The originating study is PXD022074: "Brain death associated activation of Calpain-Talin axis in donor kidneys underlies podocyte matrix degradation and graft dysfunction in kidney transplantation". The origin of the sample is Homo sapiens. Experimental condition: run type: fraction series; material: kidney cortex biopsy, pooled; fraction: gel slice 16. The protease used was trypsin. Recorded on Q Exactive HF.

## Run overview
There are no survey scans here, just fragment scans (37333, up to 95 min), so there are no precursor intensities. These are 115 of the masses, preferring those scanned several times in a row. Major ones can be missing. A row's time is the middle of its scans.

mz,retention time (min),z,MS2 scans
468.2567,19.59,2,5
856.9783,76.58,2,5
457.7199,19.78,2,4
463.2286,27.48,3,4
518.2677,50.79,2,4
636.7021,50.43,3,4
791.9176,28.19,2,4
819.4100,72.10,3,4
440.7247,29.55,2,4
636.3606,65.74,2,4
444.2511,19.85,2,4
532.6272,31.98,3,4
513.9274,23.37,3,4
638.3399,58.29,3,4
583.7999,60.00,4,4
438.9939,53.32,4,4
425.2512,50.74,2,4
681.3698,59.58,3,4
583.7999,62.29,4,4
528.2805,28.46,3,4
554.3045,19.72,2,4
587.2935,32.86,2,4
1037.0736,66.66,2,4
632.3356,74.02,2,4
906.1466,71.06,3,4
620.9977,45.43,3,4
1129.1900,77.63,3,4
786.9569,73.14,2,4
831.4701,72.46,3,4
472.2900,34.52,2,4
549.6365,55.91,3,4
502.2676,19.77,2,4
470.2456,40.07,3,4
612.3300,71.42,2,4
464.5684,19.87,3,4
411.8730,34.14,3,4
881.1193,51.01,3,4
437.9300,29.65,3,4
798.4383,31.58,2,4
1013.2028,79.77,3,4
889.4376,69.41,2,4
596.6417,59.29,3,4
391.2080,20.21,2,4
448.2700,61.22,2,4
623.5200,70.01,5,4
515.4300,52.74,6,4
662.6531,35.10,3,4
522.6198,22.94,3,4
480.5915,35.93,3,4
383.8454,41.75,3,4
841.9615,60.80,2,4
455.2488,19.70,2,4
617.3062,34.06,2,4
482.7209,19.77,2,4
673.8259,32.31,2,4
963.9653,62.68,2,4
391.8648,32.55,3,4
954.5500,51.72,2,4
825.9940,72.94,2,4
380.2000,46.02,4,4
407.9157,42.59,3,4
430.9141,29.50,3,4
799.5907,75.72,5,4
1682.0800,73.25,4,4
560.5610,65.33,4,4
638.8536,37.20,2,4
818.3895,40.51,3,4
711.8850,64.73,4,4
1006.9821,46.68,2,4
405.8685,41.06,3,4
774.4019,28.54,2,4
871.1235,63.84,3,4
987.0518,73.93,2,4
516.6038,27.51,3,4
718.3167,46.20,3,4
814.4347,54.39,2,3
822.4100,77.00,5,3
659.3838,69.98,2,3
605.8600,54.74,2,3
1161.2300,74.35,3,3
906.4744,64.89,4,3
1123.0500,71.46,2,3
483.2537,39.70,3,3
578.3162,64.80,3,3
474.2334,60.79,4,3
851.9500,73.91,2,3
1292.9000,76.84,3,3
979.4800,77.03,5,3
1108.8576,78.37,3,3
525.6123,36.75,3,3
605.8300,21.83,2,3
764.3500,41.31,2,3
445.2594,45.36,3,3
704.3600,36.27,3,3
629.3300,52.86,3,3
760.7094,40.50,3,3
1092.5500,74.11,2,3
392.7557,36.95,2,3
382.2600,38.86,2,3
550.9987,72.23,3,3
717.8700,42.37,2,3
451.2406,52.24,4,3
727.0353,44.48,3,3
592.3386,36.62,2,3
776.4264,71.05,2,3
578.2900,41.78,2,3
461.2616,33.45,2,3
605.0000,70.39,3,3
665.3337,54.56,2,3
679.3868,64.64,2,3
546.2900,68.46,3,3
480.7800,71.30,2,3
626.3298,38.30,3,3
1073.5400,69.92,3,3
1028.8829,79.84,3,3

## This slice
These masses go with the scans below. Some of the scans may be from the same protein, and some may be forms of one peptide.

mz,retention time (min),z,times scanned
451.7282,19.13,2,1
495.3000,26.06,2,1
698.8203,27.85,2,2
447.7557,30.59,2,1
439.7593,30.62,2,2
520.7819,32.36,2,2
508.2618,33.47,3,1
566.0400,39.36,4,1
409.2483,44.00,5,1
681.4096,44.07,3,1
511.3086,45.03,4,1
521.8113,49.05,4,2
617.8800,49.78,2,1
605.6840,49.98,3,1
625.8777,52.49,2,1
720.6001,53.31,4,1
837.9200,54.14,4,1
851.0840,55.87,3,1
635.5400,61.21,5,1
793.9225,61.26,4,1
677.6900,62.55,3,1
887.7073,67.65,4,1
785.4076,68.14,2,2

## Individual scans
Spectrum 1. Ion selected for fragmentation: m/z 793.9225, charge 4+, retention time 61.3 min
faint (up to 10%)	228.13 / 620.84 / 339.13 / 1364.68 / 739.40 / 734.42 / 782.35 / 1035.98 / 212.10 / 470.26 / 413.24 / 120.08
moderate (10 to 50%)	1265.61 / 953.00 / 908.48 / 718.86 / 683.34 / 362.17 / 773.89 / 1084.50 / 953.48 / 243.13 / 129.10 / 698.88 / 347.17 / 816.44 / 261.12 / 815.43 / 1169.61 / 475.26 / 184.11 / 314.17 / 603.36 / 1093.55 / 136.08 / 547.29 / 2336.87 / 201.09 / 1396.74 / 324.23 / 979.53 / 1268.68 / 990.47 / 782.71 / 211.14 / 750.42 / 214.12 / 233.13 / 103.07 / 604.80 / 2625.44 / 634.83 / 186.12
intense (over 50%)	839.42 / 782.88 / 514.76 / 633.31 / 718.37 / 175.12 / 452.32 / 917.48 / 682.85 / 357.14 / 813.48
Sequence: KPLLPYTPGSDVAGVIEAVGDNASAFKKGDR, 0.99
Ion assignments:
| m/z | ion |
|---|---|
| 175.12 | y1 +R |
| 347.17 | y3 +GD |
| 475.26 | y4 +K |
| 603.36 | y5 +K |
| 750.42 | y6 +F |
| 908.48 | y8 +SA |
| 979.53 | y9 +A |
| 1093.55 | y10 +N |
| 547.29 | y10 2+ |
| 604.80 | y11 2+ +D |
| 1265.61 | y12 +G |
| 633.31 | y12 2+ |
| 1364.68 | y13 +V |
| 682.85 | y13 2+ |
| 718.37 | y14 2+ +A |
| 782.88 | y15 2+ +E |
| 839.42 | y16 2+ +I |
| 917.48 | y18 2+ +GV |
| 953.00 | y19 2+ +A |
| 452.32 | b4 |
| 813.48 | b7 +PYT |
| 1169.61 | b11 |
| 1268.68 | b12 +V |
| 1396.74 | b14 +AG |
| 698.88 | b14 2+ |
| 773.89 | y15-H2O 2+ |
| 739.40 | b15-H2O 2+ |
| 186.12 | internal-KG |
| 201.09 | internal-EA |
| 211.14 | internal-PL |
| 228.13 | internal-VAG |
| 233.13 | internal-PY-CO |
| 243.13 | internal-IE |
| 261.12 | internal-PY |
| 314.17 | internal-IEA |
| 324.23 | internal-PLL |
| 357.14 | internal-PGSD |
| 362.17 | internal-PYT |
| 413.24 | internal-VIEA |
| 120.08 | Imm-F |
| 136.08 | Imm-Y |

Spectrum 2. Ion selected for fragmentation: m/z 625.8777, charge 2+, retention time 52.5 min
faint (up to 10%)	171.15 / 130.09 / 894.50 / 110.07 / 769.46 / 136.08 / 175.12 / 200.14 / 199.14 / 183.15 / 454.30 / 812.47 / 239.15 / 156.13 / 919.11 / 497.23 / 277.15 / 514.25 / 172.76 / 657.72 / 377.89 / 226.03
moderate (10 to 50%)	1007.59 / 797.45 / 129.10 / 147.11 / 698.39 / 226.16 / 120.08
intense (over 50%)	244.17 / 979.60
Sequence: (+42.01)-LRSDIAVPIPK, 0.80
Ion assignments:
| m/z | ion |
|---|---|
| 147.11 | y1 +K |
| 244.17 | y2 +P |
| 454.30 | y4 +PI |
| 514.25 | b4 |
| 698.39 | b6 +IA |
| 797.45 | b7 +V |
| 894.50 | b8 +P |
| 1007.59 | b9 +I |
| 129.10 | y1-H2O |
| 130.09 | y1-NH3 |
| 226.16 | y2-H2O |
| 497.23 | b4-NH3 |
| 769.46 | a7 |
| 979.60 | a9 |

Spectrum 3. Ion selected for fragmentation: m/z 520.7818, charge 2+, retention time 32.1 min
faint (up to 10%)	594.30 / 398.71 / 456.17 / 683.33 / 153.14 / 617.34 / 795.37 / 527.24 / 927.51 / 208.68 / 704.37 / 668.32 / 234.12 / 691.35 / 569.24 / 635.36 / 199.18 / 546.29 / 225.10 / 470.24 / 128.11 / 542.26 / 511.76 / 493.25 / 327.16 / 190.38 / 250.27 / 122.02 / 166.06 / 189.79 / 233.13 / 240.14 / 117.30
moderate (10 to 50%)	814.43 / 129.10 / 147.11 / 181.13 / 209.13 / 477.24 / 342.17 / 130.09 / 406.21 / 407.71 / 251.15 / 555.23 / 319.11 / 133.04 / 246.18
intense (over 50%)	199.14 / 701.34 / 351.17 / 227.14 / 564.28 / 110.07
Sequence: (+42.01)-ALIHSAC(+57.02)VK, 0.85
Ion assignments:
| m/z | ion |
|---|---|
| 147.11 | y1 +K |
| 246.18 | y2 +V |
| 406.21 | y3 +C(+57.02) |
| 477.24 | y4 +A |
| 564.28 | y5 +S |
| 701.34 | y6 +H |
| 351.17 | y6 2+ |
| 814.43 | y7 +I |
| 407.71 | y7 2+ |
| 927.51 | y8 +L |
| 227.14 | b2 +(+42.01)-AL |
| 635.36 | b6 |
| 795.37 | b7 +C(+57.02) |
| 129.10 | y1-H2O |
| 130.09 | y1-NH3 |
| 683.33 | y6-H2O |
| 342.17 | y6-H2O 2+ |
| 398.71 | y7-H2O 2+ |
| 209.13 | b2-H2O |
| 617.34 | b6-H2O |
| 199.14 | a2 |
| 225.10 | internal-HS |
| 251.15 | internal-IH |
| 319.11 | internal-SAC(+57.02) |
| 456.17 | internal-HSAC(+57.02) |
| 110.07 | Imm-H |
| 133.04 | Imm-C(cam) |

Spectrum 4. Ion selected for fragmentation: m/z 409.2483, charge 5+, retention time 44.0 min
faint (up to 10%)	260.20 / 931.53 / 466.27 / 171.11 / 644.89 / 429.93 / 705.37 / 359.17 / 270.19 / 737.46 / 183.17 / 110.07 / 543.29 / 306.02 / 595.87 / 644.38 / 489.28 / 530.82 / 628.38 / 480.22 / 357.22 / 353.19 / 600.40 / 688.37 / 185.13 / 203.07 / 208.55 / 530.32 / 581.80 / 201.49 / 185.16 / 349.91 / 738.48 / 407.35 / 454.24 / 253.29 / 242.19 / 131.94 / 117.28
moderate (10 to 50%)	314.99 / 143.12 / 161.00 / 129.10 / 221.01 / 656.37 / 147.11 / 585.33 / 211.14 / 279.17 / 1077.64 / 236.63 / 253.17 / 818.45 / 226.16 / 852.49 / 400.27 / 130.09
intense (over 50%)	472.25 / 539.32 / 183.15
Sequence: LRSDIAVPIPKDHQVLIK, 0.99
Ion assignments:
| m/z | ion |
|---|---|
| 147.11 | y1 +K |
| 260.20 | y2 +I |
| 600.40 | y5 +QVL |
| 737.46 | y6 +H |
| 1077.64 | y9 +PKD |
| 539.32 | y9 2+ |
| 429.93 | y11 3+ +PI |
| 270.19 | b2 +LR |
| 357.22 | b3 +S |
| 472.25 | b4 +D |
| 236.63 | b4 2+ |
| 585.33 | b5 +I |
| 656.37 | b6 +A |
| 852.49 | b8 +VP |
| 595.87 | b11 2+ +IPK |
| 129.10 | y1-H2O |
| 130.09 | y1-NH3 |
| 242.19 | y2-H2O |
| 530.32 | y9-H2O 2+ |
| 253.17 | b2-NH3 |
| 454.24 | b4-H2O |
| 143.12 | internal-AV-CO |
| 171.11 | internal-AV |
| 183.15 | internal-PI-CO |
| 185.13 | internal-IA |
| 203.07 | internal-SD |
| 211.14 | internal-PI |
| 226.16 | internal-PK |
| 359.17 | internal-RSD |
| 480.22 | internal-DHQV |
| 705.37 | internal-PKDHQV |
| 110.07 | Imm-H |

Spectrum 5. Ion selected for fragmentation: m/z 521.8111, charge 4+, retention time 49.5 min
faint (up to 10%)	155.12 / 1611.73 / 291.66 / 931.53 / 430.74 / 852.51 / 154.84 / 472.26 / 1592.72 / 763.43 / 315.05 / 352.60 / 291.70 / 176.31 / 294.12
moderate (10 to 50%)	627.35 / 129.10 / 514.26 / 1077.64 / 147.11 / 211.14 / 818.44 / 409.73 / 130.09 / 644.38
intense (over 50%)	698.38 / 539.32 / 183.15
Sequence: (+42.01)-LRSDIAVPIPKDHQVLIK, 0.35
Ion assignments:
| m/z | ion |
|---|---|
| 147.11 | y1 +K |
| 1077.64 | y9 |
| 539.32 | y9 2+ |
| 514.26 | b4 |
| 627.35 | b5 +I |
| 698.38 | b6 +A |
| 129.10 | y1-H2O |
| 130.09 | y1-NH3 |
| 183.15 | internal-PI-CO |
| 211.14 | internal-PI |

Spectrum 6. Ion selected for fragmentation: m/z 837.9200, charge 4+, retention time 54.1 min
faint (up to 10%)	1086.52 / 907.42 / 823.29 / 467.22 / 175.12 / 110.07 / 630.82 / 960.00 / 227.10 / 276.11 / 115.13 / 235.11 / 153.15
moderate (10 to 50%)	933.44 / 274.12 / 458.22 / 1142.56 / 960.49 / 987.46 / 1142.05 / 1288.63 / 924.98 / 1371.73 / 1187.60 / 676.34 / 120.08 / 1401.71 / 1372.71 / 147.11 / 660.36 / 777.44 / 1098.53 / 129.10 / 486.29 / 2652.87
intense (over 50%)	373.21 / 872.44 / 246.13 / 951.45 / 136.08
Sequence: GDRVFTSSTISGGYAEYALAADHTVYKLPEK picked at isotope +2, 0.90
Ion assignments:
| m/z | ion |
|---|---|
| 147.11 | y1 +K |
| 373.21 | y3 +PE |
| 486.29 | y4 +L |
| 777.44 | y6 +YK |
| 1371.73 | y12 |
| 960.00 | y17 2+ |
| 1098.53 | y20 2+ +GGY |
| 1142.05 | y21 2+ +S |
| 676.34 | b6 |
| 951.45 | b9 +SST |
| 129.10 | y1-H2O |
| 933.44 | b9-H2O |
| 467.22 | b9-H2O 2+ |
| 227.10 | internal-PE |
| 235.11 | internal-YA |
| 110.07 | Imm-H |
| 120.08 | Imm-F |
| 136.08 | Imm-Y |
| 1142.56 | y21 2+ isotope |

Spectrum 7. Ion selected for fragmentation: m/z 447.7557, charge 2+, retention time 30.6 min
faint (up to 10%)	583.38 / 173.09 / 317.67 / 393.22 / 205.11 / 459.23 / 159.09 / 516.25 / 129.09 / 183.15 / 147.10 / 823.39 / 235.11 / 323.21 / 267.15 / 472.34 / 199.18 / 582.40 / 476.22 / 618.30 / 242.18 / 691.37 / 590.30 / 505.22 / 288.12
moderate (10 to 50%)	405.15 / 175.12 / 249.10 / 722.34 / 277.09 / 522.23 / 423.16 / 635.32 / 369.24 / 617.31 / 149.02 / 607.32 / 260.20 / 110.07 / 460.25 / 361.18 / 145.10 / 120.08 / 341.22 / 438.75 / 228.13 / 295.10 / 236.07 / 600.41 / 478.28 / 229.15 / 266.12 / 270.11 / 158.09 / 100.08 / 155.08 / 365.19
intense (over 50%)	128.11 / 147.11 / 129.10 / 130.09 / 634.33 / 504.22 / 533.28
Against scan 4, the neutral mass is about 1147.71 Da lighter. Shared peaks include that scan's y1, y2 and y5.
Sequence: (+42.01)-DHQVLIK, 0.80
Ion assignments:
| m/z | ion |
|---|---|
| 147.11 | y1 +K |
| 260.20 | y2 +I |
| 600.41 | y5 +QVL |
| 369.24 | y6 2+ +H |
| 295.10 | b2 +(+42.01)-DH |
| 423.16 | b3 +Q |
| 522.23 | b4 +V |
| 635.32 | b5 +L |
| 129.10 | y1-H2O |
| 130.09 | y1-NH3 |
| 242.18 | y2-H2O |
| 583.38 | y5-NH3 |
| 277.09 | b2-H2O |
| 405.15 | b3-H2O |
| 504.22 | b4-H2O |
| 617.31 | b5-H2O |
| 607.32 | a5 |
| 438.75 | prec-H2O 2+ |
| 228.13 | internal-QV |
| 266.12 | internal-HQ |
| 341.22 | internal-QVL |
| 365.19 | internal-HQV |
| 478.28 | internal-HQVL |
| 110.07 | Imm-H |

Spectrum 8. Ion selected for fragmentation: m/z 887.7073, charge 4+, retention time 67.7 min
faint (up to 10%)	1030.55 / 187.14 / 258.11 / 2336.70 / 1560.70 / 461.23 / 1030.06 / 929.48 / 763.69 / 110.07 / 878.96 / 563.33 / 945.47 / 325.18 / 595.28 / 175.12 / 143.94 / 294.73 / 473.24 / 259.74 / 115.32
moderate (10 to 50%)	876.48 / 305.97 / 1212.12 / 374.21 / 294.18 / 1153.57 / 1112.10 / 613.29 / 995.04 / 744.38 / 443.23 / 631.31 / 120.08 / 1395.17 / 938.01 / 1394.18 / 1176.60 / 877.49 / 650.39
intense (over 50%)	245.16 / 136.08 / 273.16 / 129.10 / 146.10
Sequence: (+26.02)-VFTSSTISGGYAEYALAADHTVYKLPEKLDFK, 0.40
Ion assignments:
| m/z | ion |
|---|---|
| 294.18 | y2 +FK |
| 650.39 | y5 +KLD |
| 876.48 | y7 +PE |
| 938.01 | y16 2+ |
| 1030.06 | y18 2+ +AL |
| 929.48 | y25 3+ |
| 273.16 | b2 +(+26.02)-VF |
| 374.21 | b3 +T |
| 461.23 | b4 +S |
| 1560.70 | b15 |
| 129.10 | y1-H2O |
| 443.23 | b4-H2O |
| 631.31 | b6-H2O |
| 744.38 | b7-H2O |
| 945.47 | b10-H2O |
| 245.16 | a2 |
| 258.11 | internal-AAD |
| 110.07 | Imm-H |
| 120.08 | Imm-F |
| 136.08 | Imm-Y |

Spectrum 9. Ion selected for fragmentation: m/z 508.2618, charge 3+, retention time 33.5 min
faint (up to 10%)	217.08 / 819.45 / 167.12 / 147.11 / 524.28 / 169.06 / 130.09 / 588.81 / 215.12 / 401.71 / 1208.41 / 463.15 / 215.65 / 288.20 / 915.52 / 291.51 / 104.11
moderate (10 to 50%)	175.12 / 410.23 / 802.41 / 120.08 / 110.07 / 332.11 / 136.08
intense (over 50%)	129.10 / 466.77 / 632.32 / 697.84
Sequence: KMSEDLPYEVRR, 0.99
Ion assignments:
| m/z | ion |
|---|---|
| 175.12 | y1 +R |
| 215.65 | y3 2+ +VR |
| 819.45 | y6 +PYE |
| 410.23 | y6 2+ |
| 466.77 | y7 2+ +L |
| 524.28 | y8 2+ +D |
| 588.81 | y9 2+ +E |
| 632.32 | y10 2+ +S |
| 697.84 | y11 2+ +M |
| 802.41 | y6-NH3 |
| 401.71 | y6-NH3 2+ |
| 217.08 | internal-SE |
| 332.11 | internal-SED |
| 463.15 | internal-MSED |
| 136.08 | Imm-Y |

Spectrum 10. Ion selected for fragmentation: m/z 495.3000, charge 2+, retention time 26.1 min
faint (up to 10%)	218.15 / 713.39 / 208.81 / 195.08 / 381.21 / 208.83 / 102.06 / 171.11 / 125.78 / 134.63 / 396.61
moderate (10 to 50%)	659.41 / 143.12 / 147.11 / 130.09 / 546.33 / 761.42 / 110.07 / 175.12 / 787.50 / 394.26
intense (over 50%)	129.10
Sequence: TTKLTLNAK, 0.90
Ion assignments:
| m/z | ion |
|---|---|
| 147.11 | y1 +K |
| 218.15 | y2 +A |
| 546.33 | y5 +TLN |
| 659.41 | y6 +L |
| 787.50 | y7 +K |
| 394.26 | y7 2+ |
| 129.10 | y1-H2O |
| 130.09 | y1-NH3 |

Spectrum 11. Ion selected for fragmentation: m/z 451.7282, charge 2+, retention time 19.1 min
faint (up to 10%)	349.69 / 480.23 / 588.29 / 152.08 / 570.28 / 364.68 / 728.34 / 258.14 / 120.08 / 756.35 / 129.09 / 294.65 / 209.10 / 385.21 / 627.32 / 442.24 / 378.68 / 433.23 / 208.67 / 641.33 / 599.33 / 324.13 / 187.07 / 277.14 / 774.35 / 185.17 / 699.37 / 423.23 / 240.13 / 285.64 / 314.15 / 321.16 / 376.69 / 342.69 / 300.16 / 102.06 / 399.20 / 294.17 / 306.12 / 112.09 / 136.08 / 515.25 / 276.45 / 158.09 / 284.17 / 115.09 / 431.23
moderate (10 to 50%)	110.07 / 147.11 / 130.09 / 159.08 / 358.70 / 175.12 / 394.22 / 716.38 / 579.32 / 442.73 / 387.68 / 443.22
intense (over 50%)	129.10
Sequence: DAHRFEK, 0.99
Ion assignments:
| m/z | ion |
|---|---|
| 147.11 | y1 +K |
| 579.32 | y4 +RFE |
| 716.38 | y5 +H |
| 358.70 | y5 2+ |
| 394.22 | y6 2+ +A |
| 187.07 | b2 +DA |
| 324.13 | b3 +H |
| 480.23 | b4 +R |
| 314.15 | b5 2+ +F |
| 756.35 | b6 +E |
| 378.68 | b6 2+ |
| 129.10 | y1-H2O |
| 130.09 | y1-NH3 |
| 258.14 | y2-H2O |
| 699.37 | y5-NH3 |
| 349.69 | y5-H2O 2+ |
| 385.21 | y6-H2O 2+ |
| 306.12 | b3-H2O |
| 159.08 | a2 |
| 443.22 | prec-NH3 2+ |
| 209.10 | internal-AH |
| 294.17 | internal-HR |
| 570.28 | internal-HRFE |
| 102.06 | Imm-E |
| 110.07 | Imm-H |
| 112.09 | Imm-R-NH3 |
| 120.08 | Imm-F |

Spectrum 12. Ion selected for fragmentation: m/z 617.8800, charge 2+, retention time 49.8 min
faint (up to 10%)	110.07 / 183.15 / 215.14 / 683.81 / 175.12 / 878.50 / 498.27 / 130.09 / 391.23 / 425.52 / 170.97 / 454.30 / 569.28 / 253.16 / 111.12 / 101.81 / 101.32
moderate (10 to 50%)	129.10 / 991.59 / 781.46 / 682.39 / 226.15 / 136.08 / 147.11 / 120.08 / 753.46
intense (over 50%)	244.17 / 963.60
Sequence: (+26.02)-LRSDIAVPIPK, 0.55
Ion assignments:
| m/z | ion |
|---|---|
| 147.11 | y1 +K |
| 244.17 | y2 +P |
| 454.30 | y4 +PI |
| 498.27 | b4 |
| 682.39 | b6 +IA |
| 781.46 | b7 +V |
| 391.23 | b7 2+ |
| 878.50 | b8 +P |
| 991.59 | b9 +I |
| 129.10 | y1-H2O |
| 130.09 | y1-NH3 |
| 226.15 | y2-H2O |
| 753.46 | a7 |
| 963.60 | a9 |

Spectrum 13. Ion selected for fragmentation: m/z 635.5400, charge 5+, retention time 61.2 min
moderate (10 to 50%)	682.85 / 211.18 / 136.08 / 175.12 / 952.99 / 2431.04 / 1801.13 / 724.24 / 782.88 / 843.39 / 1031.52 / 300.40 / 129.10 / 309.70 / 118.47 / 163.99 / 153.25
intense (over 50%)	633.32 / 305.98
Sequence: KPLLPYTPGSDVAGVIEAVGDNASAFKKGDR picked at isotope +1, 0.60
Ion assignments:
| m/z | ion |
|---|---|
| 175.12 | y1 +R |
| 633.32 | y12 2+ |
| 682.85 | y13 2+ +V |
| 782.88 | y15 2+ +EA |
| 952.99 | y19 2+ |
| 136.08 | Imm-Y |

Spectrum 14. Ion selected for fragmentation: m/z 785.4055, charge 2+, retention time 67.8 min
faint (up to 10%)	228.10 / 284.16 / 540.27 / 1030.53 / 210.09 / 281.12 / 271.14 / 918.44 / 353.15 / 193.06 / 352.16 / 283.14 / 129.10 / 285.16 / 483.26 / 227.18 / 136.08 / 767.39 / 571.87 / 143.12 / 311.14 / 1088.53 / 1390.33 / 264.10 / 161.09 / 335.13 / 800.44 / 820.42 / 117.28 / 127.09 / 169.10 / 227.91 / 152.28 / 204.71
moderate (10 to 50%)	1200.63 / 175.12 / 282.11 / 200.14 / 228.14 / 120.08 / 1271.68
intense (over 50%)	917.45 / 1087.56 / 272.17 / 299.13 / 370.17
Sequence: (+42.01)-QGAAIGIPYFTAYR, 0.85
Ion assignments:
| m/z | ion |
|---|---|
| 175.12 | y1 +R |
| 917.45 | y7 |
| 1030.53 | y8 +I |
| 1087.56 | y9 +G |
| 1200.63 | y10 +I |
| 1271.68 | y11 +A |
| 228.10 | b2 +(+42.01)-QG |
| 299.13 | b3 +A |
| 370.17 | b4 +A |
| 483.26 | b5 +I |
| 540.27 | b6 +G |
| 210.09 | b2-H2O |
| 281.12 | b3-H2O |
| 282.11 | b3-NH3 |
| 352.16 | b4-H2O |
| 353.15 | b4-NH3 |
| 271.14 | a3 |
| 283.14 | internal-YF-CO |
| 311.14 | internal-YF |
| 120.08 | Imm-F |
| 136.08 | Imm-Y |

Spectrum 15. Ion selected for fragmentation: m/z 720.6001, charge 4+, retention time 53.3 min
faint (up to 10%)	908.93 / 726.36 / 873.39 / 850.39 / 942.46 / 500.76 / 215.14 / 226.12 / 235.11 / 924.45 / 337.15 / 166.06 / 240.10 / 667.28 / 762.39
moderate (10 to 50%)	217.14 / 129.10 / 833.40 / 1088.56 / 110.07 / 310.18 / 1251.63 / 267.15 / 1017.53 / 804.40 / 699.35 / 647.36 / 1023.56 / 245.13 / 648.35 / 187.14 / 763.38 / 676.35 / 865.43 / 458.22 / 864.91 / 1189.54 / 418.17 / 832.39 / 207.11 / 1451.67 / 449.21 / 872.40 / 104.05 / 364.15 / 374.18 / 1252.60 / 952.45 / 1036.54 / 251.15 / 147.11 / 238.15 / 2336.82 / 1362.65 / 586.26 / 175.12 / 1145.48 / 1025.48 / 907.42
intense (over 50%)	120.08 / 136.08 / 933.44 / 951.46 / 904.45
Sequence: GDRVFTSSTISGGYAEYALAADHTVYK, 0.99
Ion assignments:
| m/z | ion |
|---|---|
| 147.11 | y1 +K |
| 310.18 | y2 +Y |
| 647.36 | y5 +HTV |
| 762.39 | y6 +D |
| 833.40 | y7 +A |
| 904.45 | y8 +A |
| 1017.53 | y9 +L |
| 1088.56 | y10 +A |
| 1251.63 | y11 +Y |
| 726.36 | y13 2+ +AE |
| 864.91 | y16 2+ +GGY |
| 676.35 | b6 |
| 763.38 | b7 +S |
| 951.46 | b9 +ST |
| 129.10 | y1-H2O |
| 500.76 | y9-NH3 2+ |
| 1362.65 | y12-H2O |
| 832.39 | b8-H2O |
| 933.44 | b9-H2O |
| 648.35 | a6 |
| 187.14 | internal-TI-CO |
| 207.11 | internal-YA-CO |
| 215.14 | internal-TI |
| 235.11 | internal-YA |
| 364.15 | internal-YAE |
| 110.07 | Imm-H |
| 120.08 | Imm-F |
| 136.08 | Imm-Y |

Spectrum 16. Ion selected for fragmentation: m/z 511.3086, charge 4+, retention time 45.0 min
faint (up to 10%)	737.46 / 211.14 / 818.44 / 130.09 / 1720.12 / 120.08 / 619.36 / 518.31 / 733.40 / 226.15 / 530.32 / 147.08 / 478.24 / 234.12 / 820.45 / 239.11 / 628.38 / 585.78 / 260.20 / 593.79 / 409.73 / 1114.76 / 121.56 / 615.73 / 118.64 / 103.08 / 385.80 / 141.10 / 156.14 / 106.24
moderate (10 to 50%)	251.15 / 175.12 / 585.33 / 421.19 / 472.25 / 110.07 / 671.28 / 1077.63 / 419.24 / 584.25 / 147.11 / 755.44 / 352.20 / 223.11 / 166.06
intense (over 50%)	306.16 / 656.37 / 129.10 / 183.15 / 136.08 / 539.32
The same neutral mass as scan 4, at another charge. The peaks in common include scan 4's b4, b5, b6, y1, y2, y6, y9 and y9 2+.
Sequence: LRSDIAVPIPKDHQVLIK, 0.90
Ion assignments:
| m/z | ion |
|---|---|
| 147.11 | y1 +K |
| 260.20 | y2 +I |
| 737.46 | y6 |
| 1077.63 | y9 +PKD |
| 539.32 | y9 2+ |
| 472.25 | b4 |
| 585.33 | b5 +I |
| 656.37 | b6 +A |
| 755.44 | b7 +V |
| 129.10 | y1-H2O |
| 130.09 | y1-NH3 |
| 530.32 | y9-H2O 2+ |
| 478.24 | internal-PKDH |
| 110.07 | Imm-H |

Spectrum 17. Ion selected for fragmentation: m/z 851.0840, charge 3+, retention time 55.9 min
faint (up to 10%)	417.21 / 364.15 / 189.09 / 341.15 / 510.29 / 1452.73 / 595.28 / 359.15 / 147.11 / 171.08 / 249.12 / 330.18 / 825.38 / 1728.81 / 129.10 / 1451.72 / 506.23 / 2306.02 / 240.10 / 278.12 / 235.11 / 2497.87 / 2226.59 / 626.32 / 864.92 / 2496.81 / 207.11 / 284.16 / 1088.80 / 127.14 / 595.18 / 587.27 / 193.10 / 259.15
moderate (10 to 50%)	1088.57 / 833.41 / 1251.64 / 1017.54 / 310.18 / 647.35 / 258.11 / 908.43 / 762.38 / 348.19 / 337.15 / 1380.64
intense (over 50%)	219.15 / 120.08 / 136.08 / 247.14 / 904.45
Compared with scan 15, the neutral mass is about 328.14 Da lighter. Shared peaks include that scan's y5, y6, y7, y8, y9, y10, y11 and y16 2+.
Sequence: VFTSSTISGGYAEYALAADHTVYK, 0.99
Ion assignments:
| m/z | ion |
|---|---|
| 147.11 | y1 +K |
| 310.18 | y2 +Y |
| 510.29 | y4 +TV |
| 647.35 | y5 +H |
| 762.38 | y6 +D |
| 833.41 | y7 +A |
| 417.21 | y7 2+ |
| 904.45 | y8 +A |
| 1017.54 | y9 +L |
| 1088.57 | y10 +A |
| 1251.64 | y11 +Y |
| 626.32 | y11 2+ |
| 1451.72 | y13 +AE |
| 1728.81 | y16 +GGY |
| 864.92 | y16 2+ |
| 908.43 | y17 2+ +S |
| 247.14 | b2 +VF |
| 348.19 | b3 +T |
| 129.10 | y1-H2O |
| 330.18 | b3-H2O |
| 219.15 | a2 |
| 171.08 | internal-TS-H2O |
| 189.09 | internal-TS |
| 207.11 | internal-YA-CO |
| 235.11 | internal-YA |
| 249.12 | internal-FT |
| 258.11 | internal-AAD |
| 364.15 | internal-YAE |
| 120.08 | Imm-F |
| 136.08 | Imm-Y |
| 1452.73 | y13 isotope |

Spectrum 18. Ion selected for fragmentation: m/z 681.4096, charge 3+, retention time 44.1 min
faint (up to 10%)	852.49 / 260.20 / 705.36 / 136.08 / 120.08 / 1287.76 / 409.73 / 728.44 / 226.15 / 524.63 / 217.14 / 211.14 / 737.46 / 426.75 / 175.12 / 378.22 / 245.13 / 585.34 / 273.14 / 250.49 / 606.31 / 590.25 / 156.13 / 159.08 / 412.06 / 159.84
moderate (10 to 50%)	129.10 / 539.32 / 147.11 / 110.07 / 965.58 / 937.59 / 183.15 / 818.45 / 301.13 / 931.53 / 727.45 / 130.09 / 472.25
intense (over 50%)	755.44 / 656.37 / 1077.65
Same neutral mass as scan 16, at another charge. Shared peaks include scan 16's b5, b6, b7, y1, y2, y6, y9 and y9 2+.
Sequence: LRSDIAVPIPKDHQVLIK, 0.99
Ion assignments:
| m/z | ion |
|---|---|
| 147.11 | y1 +K |
| 260.20 | y2 +I |
| 737.46 | y6 |
| 1077.65 | y9 +PKD |
| 539.32 | y9 2+ |
| 1287.76 | y11 +PI |
| 472.25 | b4 |
| 585.34 | b5 +I |
| 656.37 | b6 +A |
| 755.44 | b7 +V |
| 378.22 | b7 2+ |
| 852.49 | b8 +P |
| 426.75 | b8 2+ |
| 965.58 | b9 +I |
| 129.10 | y1-H2O |
| 130.09 | y1-NH3 |
| 727.45 | a7 |
| 183.15 | internal-PI-CO |
| 211.14 | internal-PI |
| 226.15 | internal-PK |
| 110.07 | Imm-H |

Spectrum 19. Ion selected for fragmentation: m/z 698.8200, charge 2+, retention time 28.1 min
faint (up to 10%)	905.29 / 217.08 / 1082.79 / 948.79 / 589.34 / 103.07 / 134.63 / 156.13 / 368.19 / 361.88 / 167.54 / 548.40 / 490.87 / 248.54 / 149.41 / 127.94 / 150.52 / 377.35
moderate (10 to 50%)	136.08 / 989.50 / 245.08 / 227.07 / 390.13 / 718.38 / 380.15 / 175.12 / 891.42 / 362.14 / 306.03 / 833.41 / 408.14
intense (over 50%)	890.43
Sequence: no reliable match

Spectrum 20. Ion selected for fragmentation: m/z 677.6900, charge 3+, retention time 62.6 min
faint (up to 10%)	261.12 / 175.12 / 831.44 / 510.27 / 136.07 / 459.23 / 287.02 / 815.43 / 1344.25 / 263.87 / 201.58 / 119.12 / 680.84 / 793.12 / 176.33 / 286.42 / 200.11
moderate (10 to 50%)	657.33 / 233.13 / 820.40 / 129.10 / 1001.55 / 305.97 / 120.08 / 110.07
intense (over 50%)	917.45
Against scan 14, the neutral mass is about 461.25 Da heavier. Shared peaks include that scan's y1 and y7. Moved by the same mass: scan 14's b4 to 831.44 (b8 here), b6 to 1001.55 (b10 here).
Sequence: LDFKQGAAIGIPYFTAYR, 0.90
Ion assignments:
| m/z | ion |
|---|---|
| 175.12 | y1 +R |
| 510.27 | y4 +TAY |
| 657.33 | y5 +F |
| 820.40 | y6 +Y |
| 917.45 | y7 +P |
| 459.23 | y7 2+ |
| 831.44 | b8 |
| 1001.55 | b10 +IG |
| 233.13 | internal-PY-CO |
| 261.12 | internal-PY |
| 120.08 | Imm-F |
| 136.07 | Imm-Y |

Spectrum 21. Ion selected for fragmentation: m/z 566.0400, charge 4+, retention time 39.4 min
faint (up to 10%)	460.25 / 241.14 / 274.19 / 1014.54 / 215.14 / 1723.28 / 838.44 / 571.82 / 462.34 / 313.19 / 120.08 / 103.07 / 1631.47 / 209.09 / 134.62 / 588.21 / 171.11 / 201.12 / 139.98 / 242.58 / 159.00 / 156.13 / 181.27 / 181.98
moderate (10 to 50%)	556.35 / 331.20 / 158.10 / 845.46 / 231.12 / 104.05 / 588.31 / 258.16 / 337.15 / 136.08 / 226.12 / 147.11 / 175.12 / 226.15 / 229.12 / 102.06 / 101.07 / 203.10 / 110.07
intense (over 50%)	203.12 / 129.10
Sequence: MVEPQYQELKSEEIPKPSK picked at isotope +1, 0.45; alternatively MVEPQ(+0.98)YQELKSEEIPKPSK, 0.35; alternatively MVEPQYQ(+0.98)ELKSEEIPKPSK, 0.10
Ion assignments for the leading candidate:
| m/z | ion |
|---|---|
| 147.11 | y1 +K |
| 331.20 | y3 +PS |
| 556.35 | y5 +PK |
| 1014.54 | y9 |
| 571.82 | y10 2+ +K |
| 838.44 | y14 2+ |
| 231.12 | b2 +MV |
| 129.10 | y1-H2O |
| 313.19 | y3-H2O |
| 203.12 | a2 |
| 101.07 | Imm-Q |
| 102.06 | Imm-E |
| 104.05 | Imm-M |
| 136.08 | Imm-Y |

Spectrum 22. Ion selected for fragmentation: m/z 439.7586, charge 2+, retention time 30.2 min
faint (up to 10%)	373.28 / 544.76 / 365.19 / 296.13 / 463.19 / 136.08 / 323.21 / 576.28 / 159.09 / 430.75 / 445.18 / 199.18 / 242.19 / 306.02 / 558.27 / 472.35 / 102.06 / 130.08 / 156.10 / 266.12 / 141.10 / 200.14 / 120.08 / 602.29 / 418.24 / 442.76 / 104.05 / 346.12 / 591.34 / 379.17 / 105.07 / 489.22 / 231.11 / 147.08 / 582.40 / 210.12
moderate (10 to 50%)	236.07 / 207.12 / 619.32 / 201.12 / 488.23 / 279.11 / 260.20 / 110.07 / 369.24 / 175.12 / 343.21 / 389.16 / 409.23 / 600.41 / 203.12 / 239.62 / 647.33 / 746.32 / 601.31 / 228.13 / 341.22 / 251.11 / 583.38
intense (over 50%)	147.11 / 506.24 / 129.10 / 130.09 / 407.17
Against scan 4, this peptide measures about 1163.70 Da lighter. The peaks in common include that scan's y1, y2 and y5.
Sequence: (+26.02)-DHQVLIK, 0.85
Ion assignments:
| m/z | ion |
|---|---|
| 147.11 | y1 +K |
| 260.20 | y2 +I |
| 373.28 | y3 +L |
| 472.35 | y4 +V |
| 600.41 | y5 +Q |
| 369.24 | y6 2+ +H |
| 279.11 | b2 +(+26.02)-DH |
| 407.17 | b3 +Q |
| 506.24 | b4 +V |
| 619.32 | b5 +L |
| 129.10 | y1-H2O |
| 130.09 | y1-NH3 |
| 242.19 | y2-H2O |
| 583.38 | y5-NH3 |
| 389.16 | b3-H2O |
| 488.23 | b4-H2O |
| 601.31 | b5-H2O |
| 602.29 | b5-NH3 |
| 251.11 | a2 |
| 430.75 | prec-H2O 2+ |
| 200.14 | internal-QV-CO |
| 228.13 | internal-QV |
| 266.12 | internal-HQ |
| 341.22 | internal-QVL |
| 110.07 | Imm-H |

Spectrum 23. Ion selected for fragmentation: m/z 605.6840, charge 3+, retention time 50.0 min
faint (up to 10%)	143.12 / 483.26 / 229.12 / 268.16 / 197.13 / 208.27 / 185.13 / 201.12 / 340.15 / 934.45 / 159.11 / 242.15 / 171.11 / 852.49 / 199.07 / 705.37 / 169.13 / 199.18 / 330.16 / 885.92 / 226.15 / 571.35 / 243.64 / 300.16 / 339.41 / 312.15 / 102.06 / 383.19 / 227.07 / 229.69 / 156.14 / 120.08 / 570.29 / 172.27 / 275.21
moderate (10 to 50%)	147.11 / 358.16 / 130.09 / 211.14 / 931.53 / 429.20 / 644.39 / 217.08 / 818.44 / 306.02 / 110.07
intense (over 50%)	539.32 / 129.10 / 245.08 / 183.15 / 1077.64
Sequence: (+42.01)-SDIAVPIPKDHQVLIK, 0.35
Ion assignments:
| m/z | ion |
|---|---|
| 147.11 | y1 +K |
| 852.49 | y7 |
| 1077.64 | y9 +PK |
| 539.32 | y9 2+ |
| 644.39 | y11 2+ +PI |
| 245.08 | b2 +(+42.01)-SD |
| 358.16 | b3 +I |
| 429.20 | b4 +A |
| 129.10 | y1-H2O |
| 130.09 | y1-NH3 |
| 227.07 | b2-H2O |
| 340.15 | b3-H2O |
| 102.06 | a1 |
| 217.08 | a2 |
| 330.16 | a3 |
| 143.12 | internal-AV-CO |
| 169.13 | internal-VP-CO |
| 171.11 | internal-AV |
| 183.15 | internal-PI-CO |
| 185.13 | internal-IA |
| 197.13 | internal-VP |
| 201.12 | internal-DI-CO |
| 211.14 | internal-PI |
| 226.15 | internal-PK |
| 229.12 | internal-DI |
| 268.16 | internal-AVP |
| 300.16 | internal-DIA |
| 705.37 | internal-PKDHQV |
| 110.07 | Imm-H |

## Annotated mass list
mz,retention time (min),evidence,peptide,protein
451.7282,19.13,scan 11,DAHRFEK,RRAGB
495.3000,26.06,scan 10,TTKLTLNAK,ASPA
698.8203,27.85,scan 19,unassigned,-
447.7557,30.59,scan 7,(+42.01)-DHQVLIK (uncertain),"CRYZ, if the peptide is right"
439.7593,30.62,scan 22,(+26.02)-DHQVLIK,CRYZ
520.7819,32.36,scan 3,(+42.01)-ALIHSAC(+57.02)VK,CRYZ
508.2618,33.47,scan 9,KMSEDLPYEVRR,ASPA
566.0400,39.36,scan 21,MVEPQYQELKSEEIPKPSK picked at isotope +1 (uncertain),PIR
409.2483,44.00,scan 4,LRSDIAVPIPKDHQVLIK,CRYZ
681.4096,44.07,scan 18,LRSDIAVPIPKDHQVLIK,CRYZ
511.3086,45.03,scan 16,LRSDIAVPIPKDHQVLIK,CRYZ
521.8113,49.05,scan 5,(+42.01)-LRSDIAVPIPKDHQVLIK (only a guess),"CRYZ, if the peptide is right"
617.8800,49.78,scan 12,(+26.02)-LRSDIAVPIPK (uncertain),"CRYZ, if the peptide is right"
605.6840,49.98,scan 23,(+42.01)-SDIAVPIPKDHQVLIK (only a guess),"CRYZ, if the peptide is right"
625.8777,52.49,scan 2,(+42.01)-LRSDIAVPIPK (uncertain),"CRYZ, if the peptide is right"
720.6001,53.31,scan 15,GDRVFTSSTISGGYAEYALAADHTVYK,CRYZ
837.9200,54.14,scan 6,GDRVFTSSTISGGYAEYALAADHTVYKLPEK picked at isotope +2,CRYZ
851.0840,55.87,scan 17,VFTSSTISGGYAEYALAADHTVYK,CRYZ
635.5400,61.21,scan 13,KPLLPYTPGSDVAGVIEAVGDNASAFKKGDR picked at isotope +1 (uncertain),"CRYZ, if the peptide is right"
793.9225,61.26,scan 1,KPLLPYTPGSDVAGVIEAVGDNASAFKKGDR,CRYZ
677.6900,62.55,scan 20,LDFKQGAAIGIPYFTAYR,CRYZ
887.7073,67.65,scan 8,(+26.02)-VFTSSTISGGYAEYALAADHTVYKLPEKLDFK (only a guess),"CRYZ, if the peptide is right"
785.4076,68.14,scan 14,(+42.01)-QGAAIGIPYFTAYR,CRYZ

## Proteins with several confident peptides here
- Scans 1, 3, 4, 6, 14, 15, 16, 17, 18, 20 and 22: 9 peptides of Quinone oxidoreductase (CRYZ, Q08257). These scans cover residues 24-41 and 62-147 of its 329 residues. Scans 2, 5, 7, 8, 12, 13 and 23 may belong here too.
- Scans 9 and 10: 2 peptides of Aspartoacylase (ASPA, P45381). These scans cover residues 81-92 and 298-306 of its 313 residues.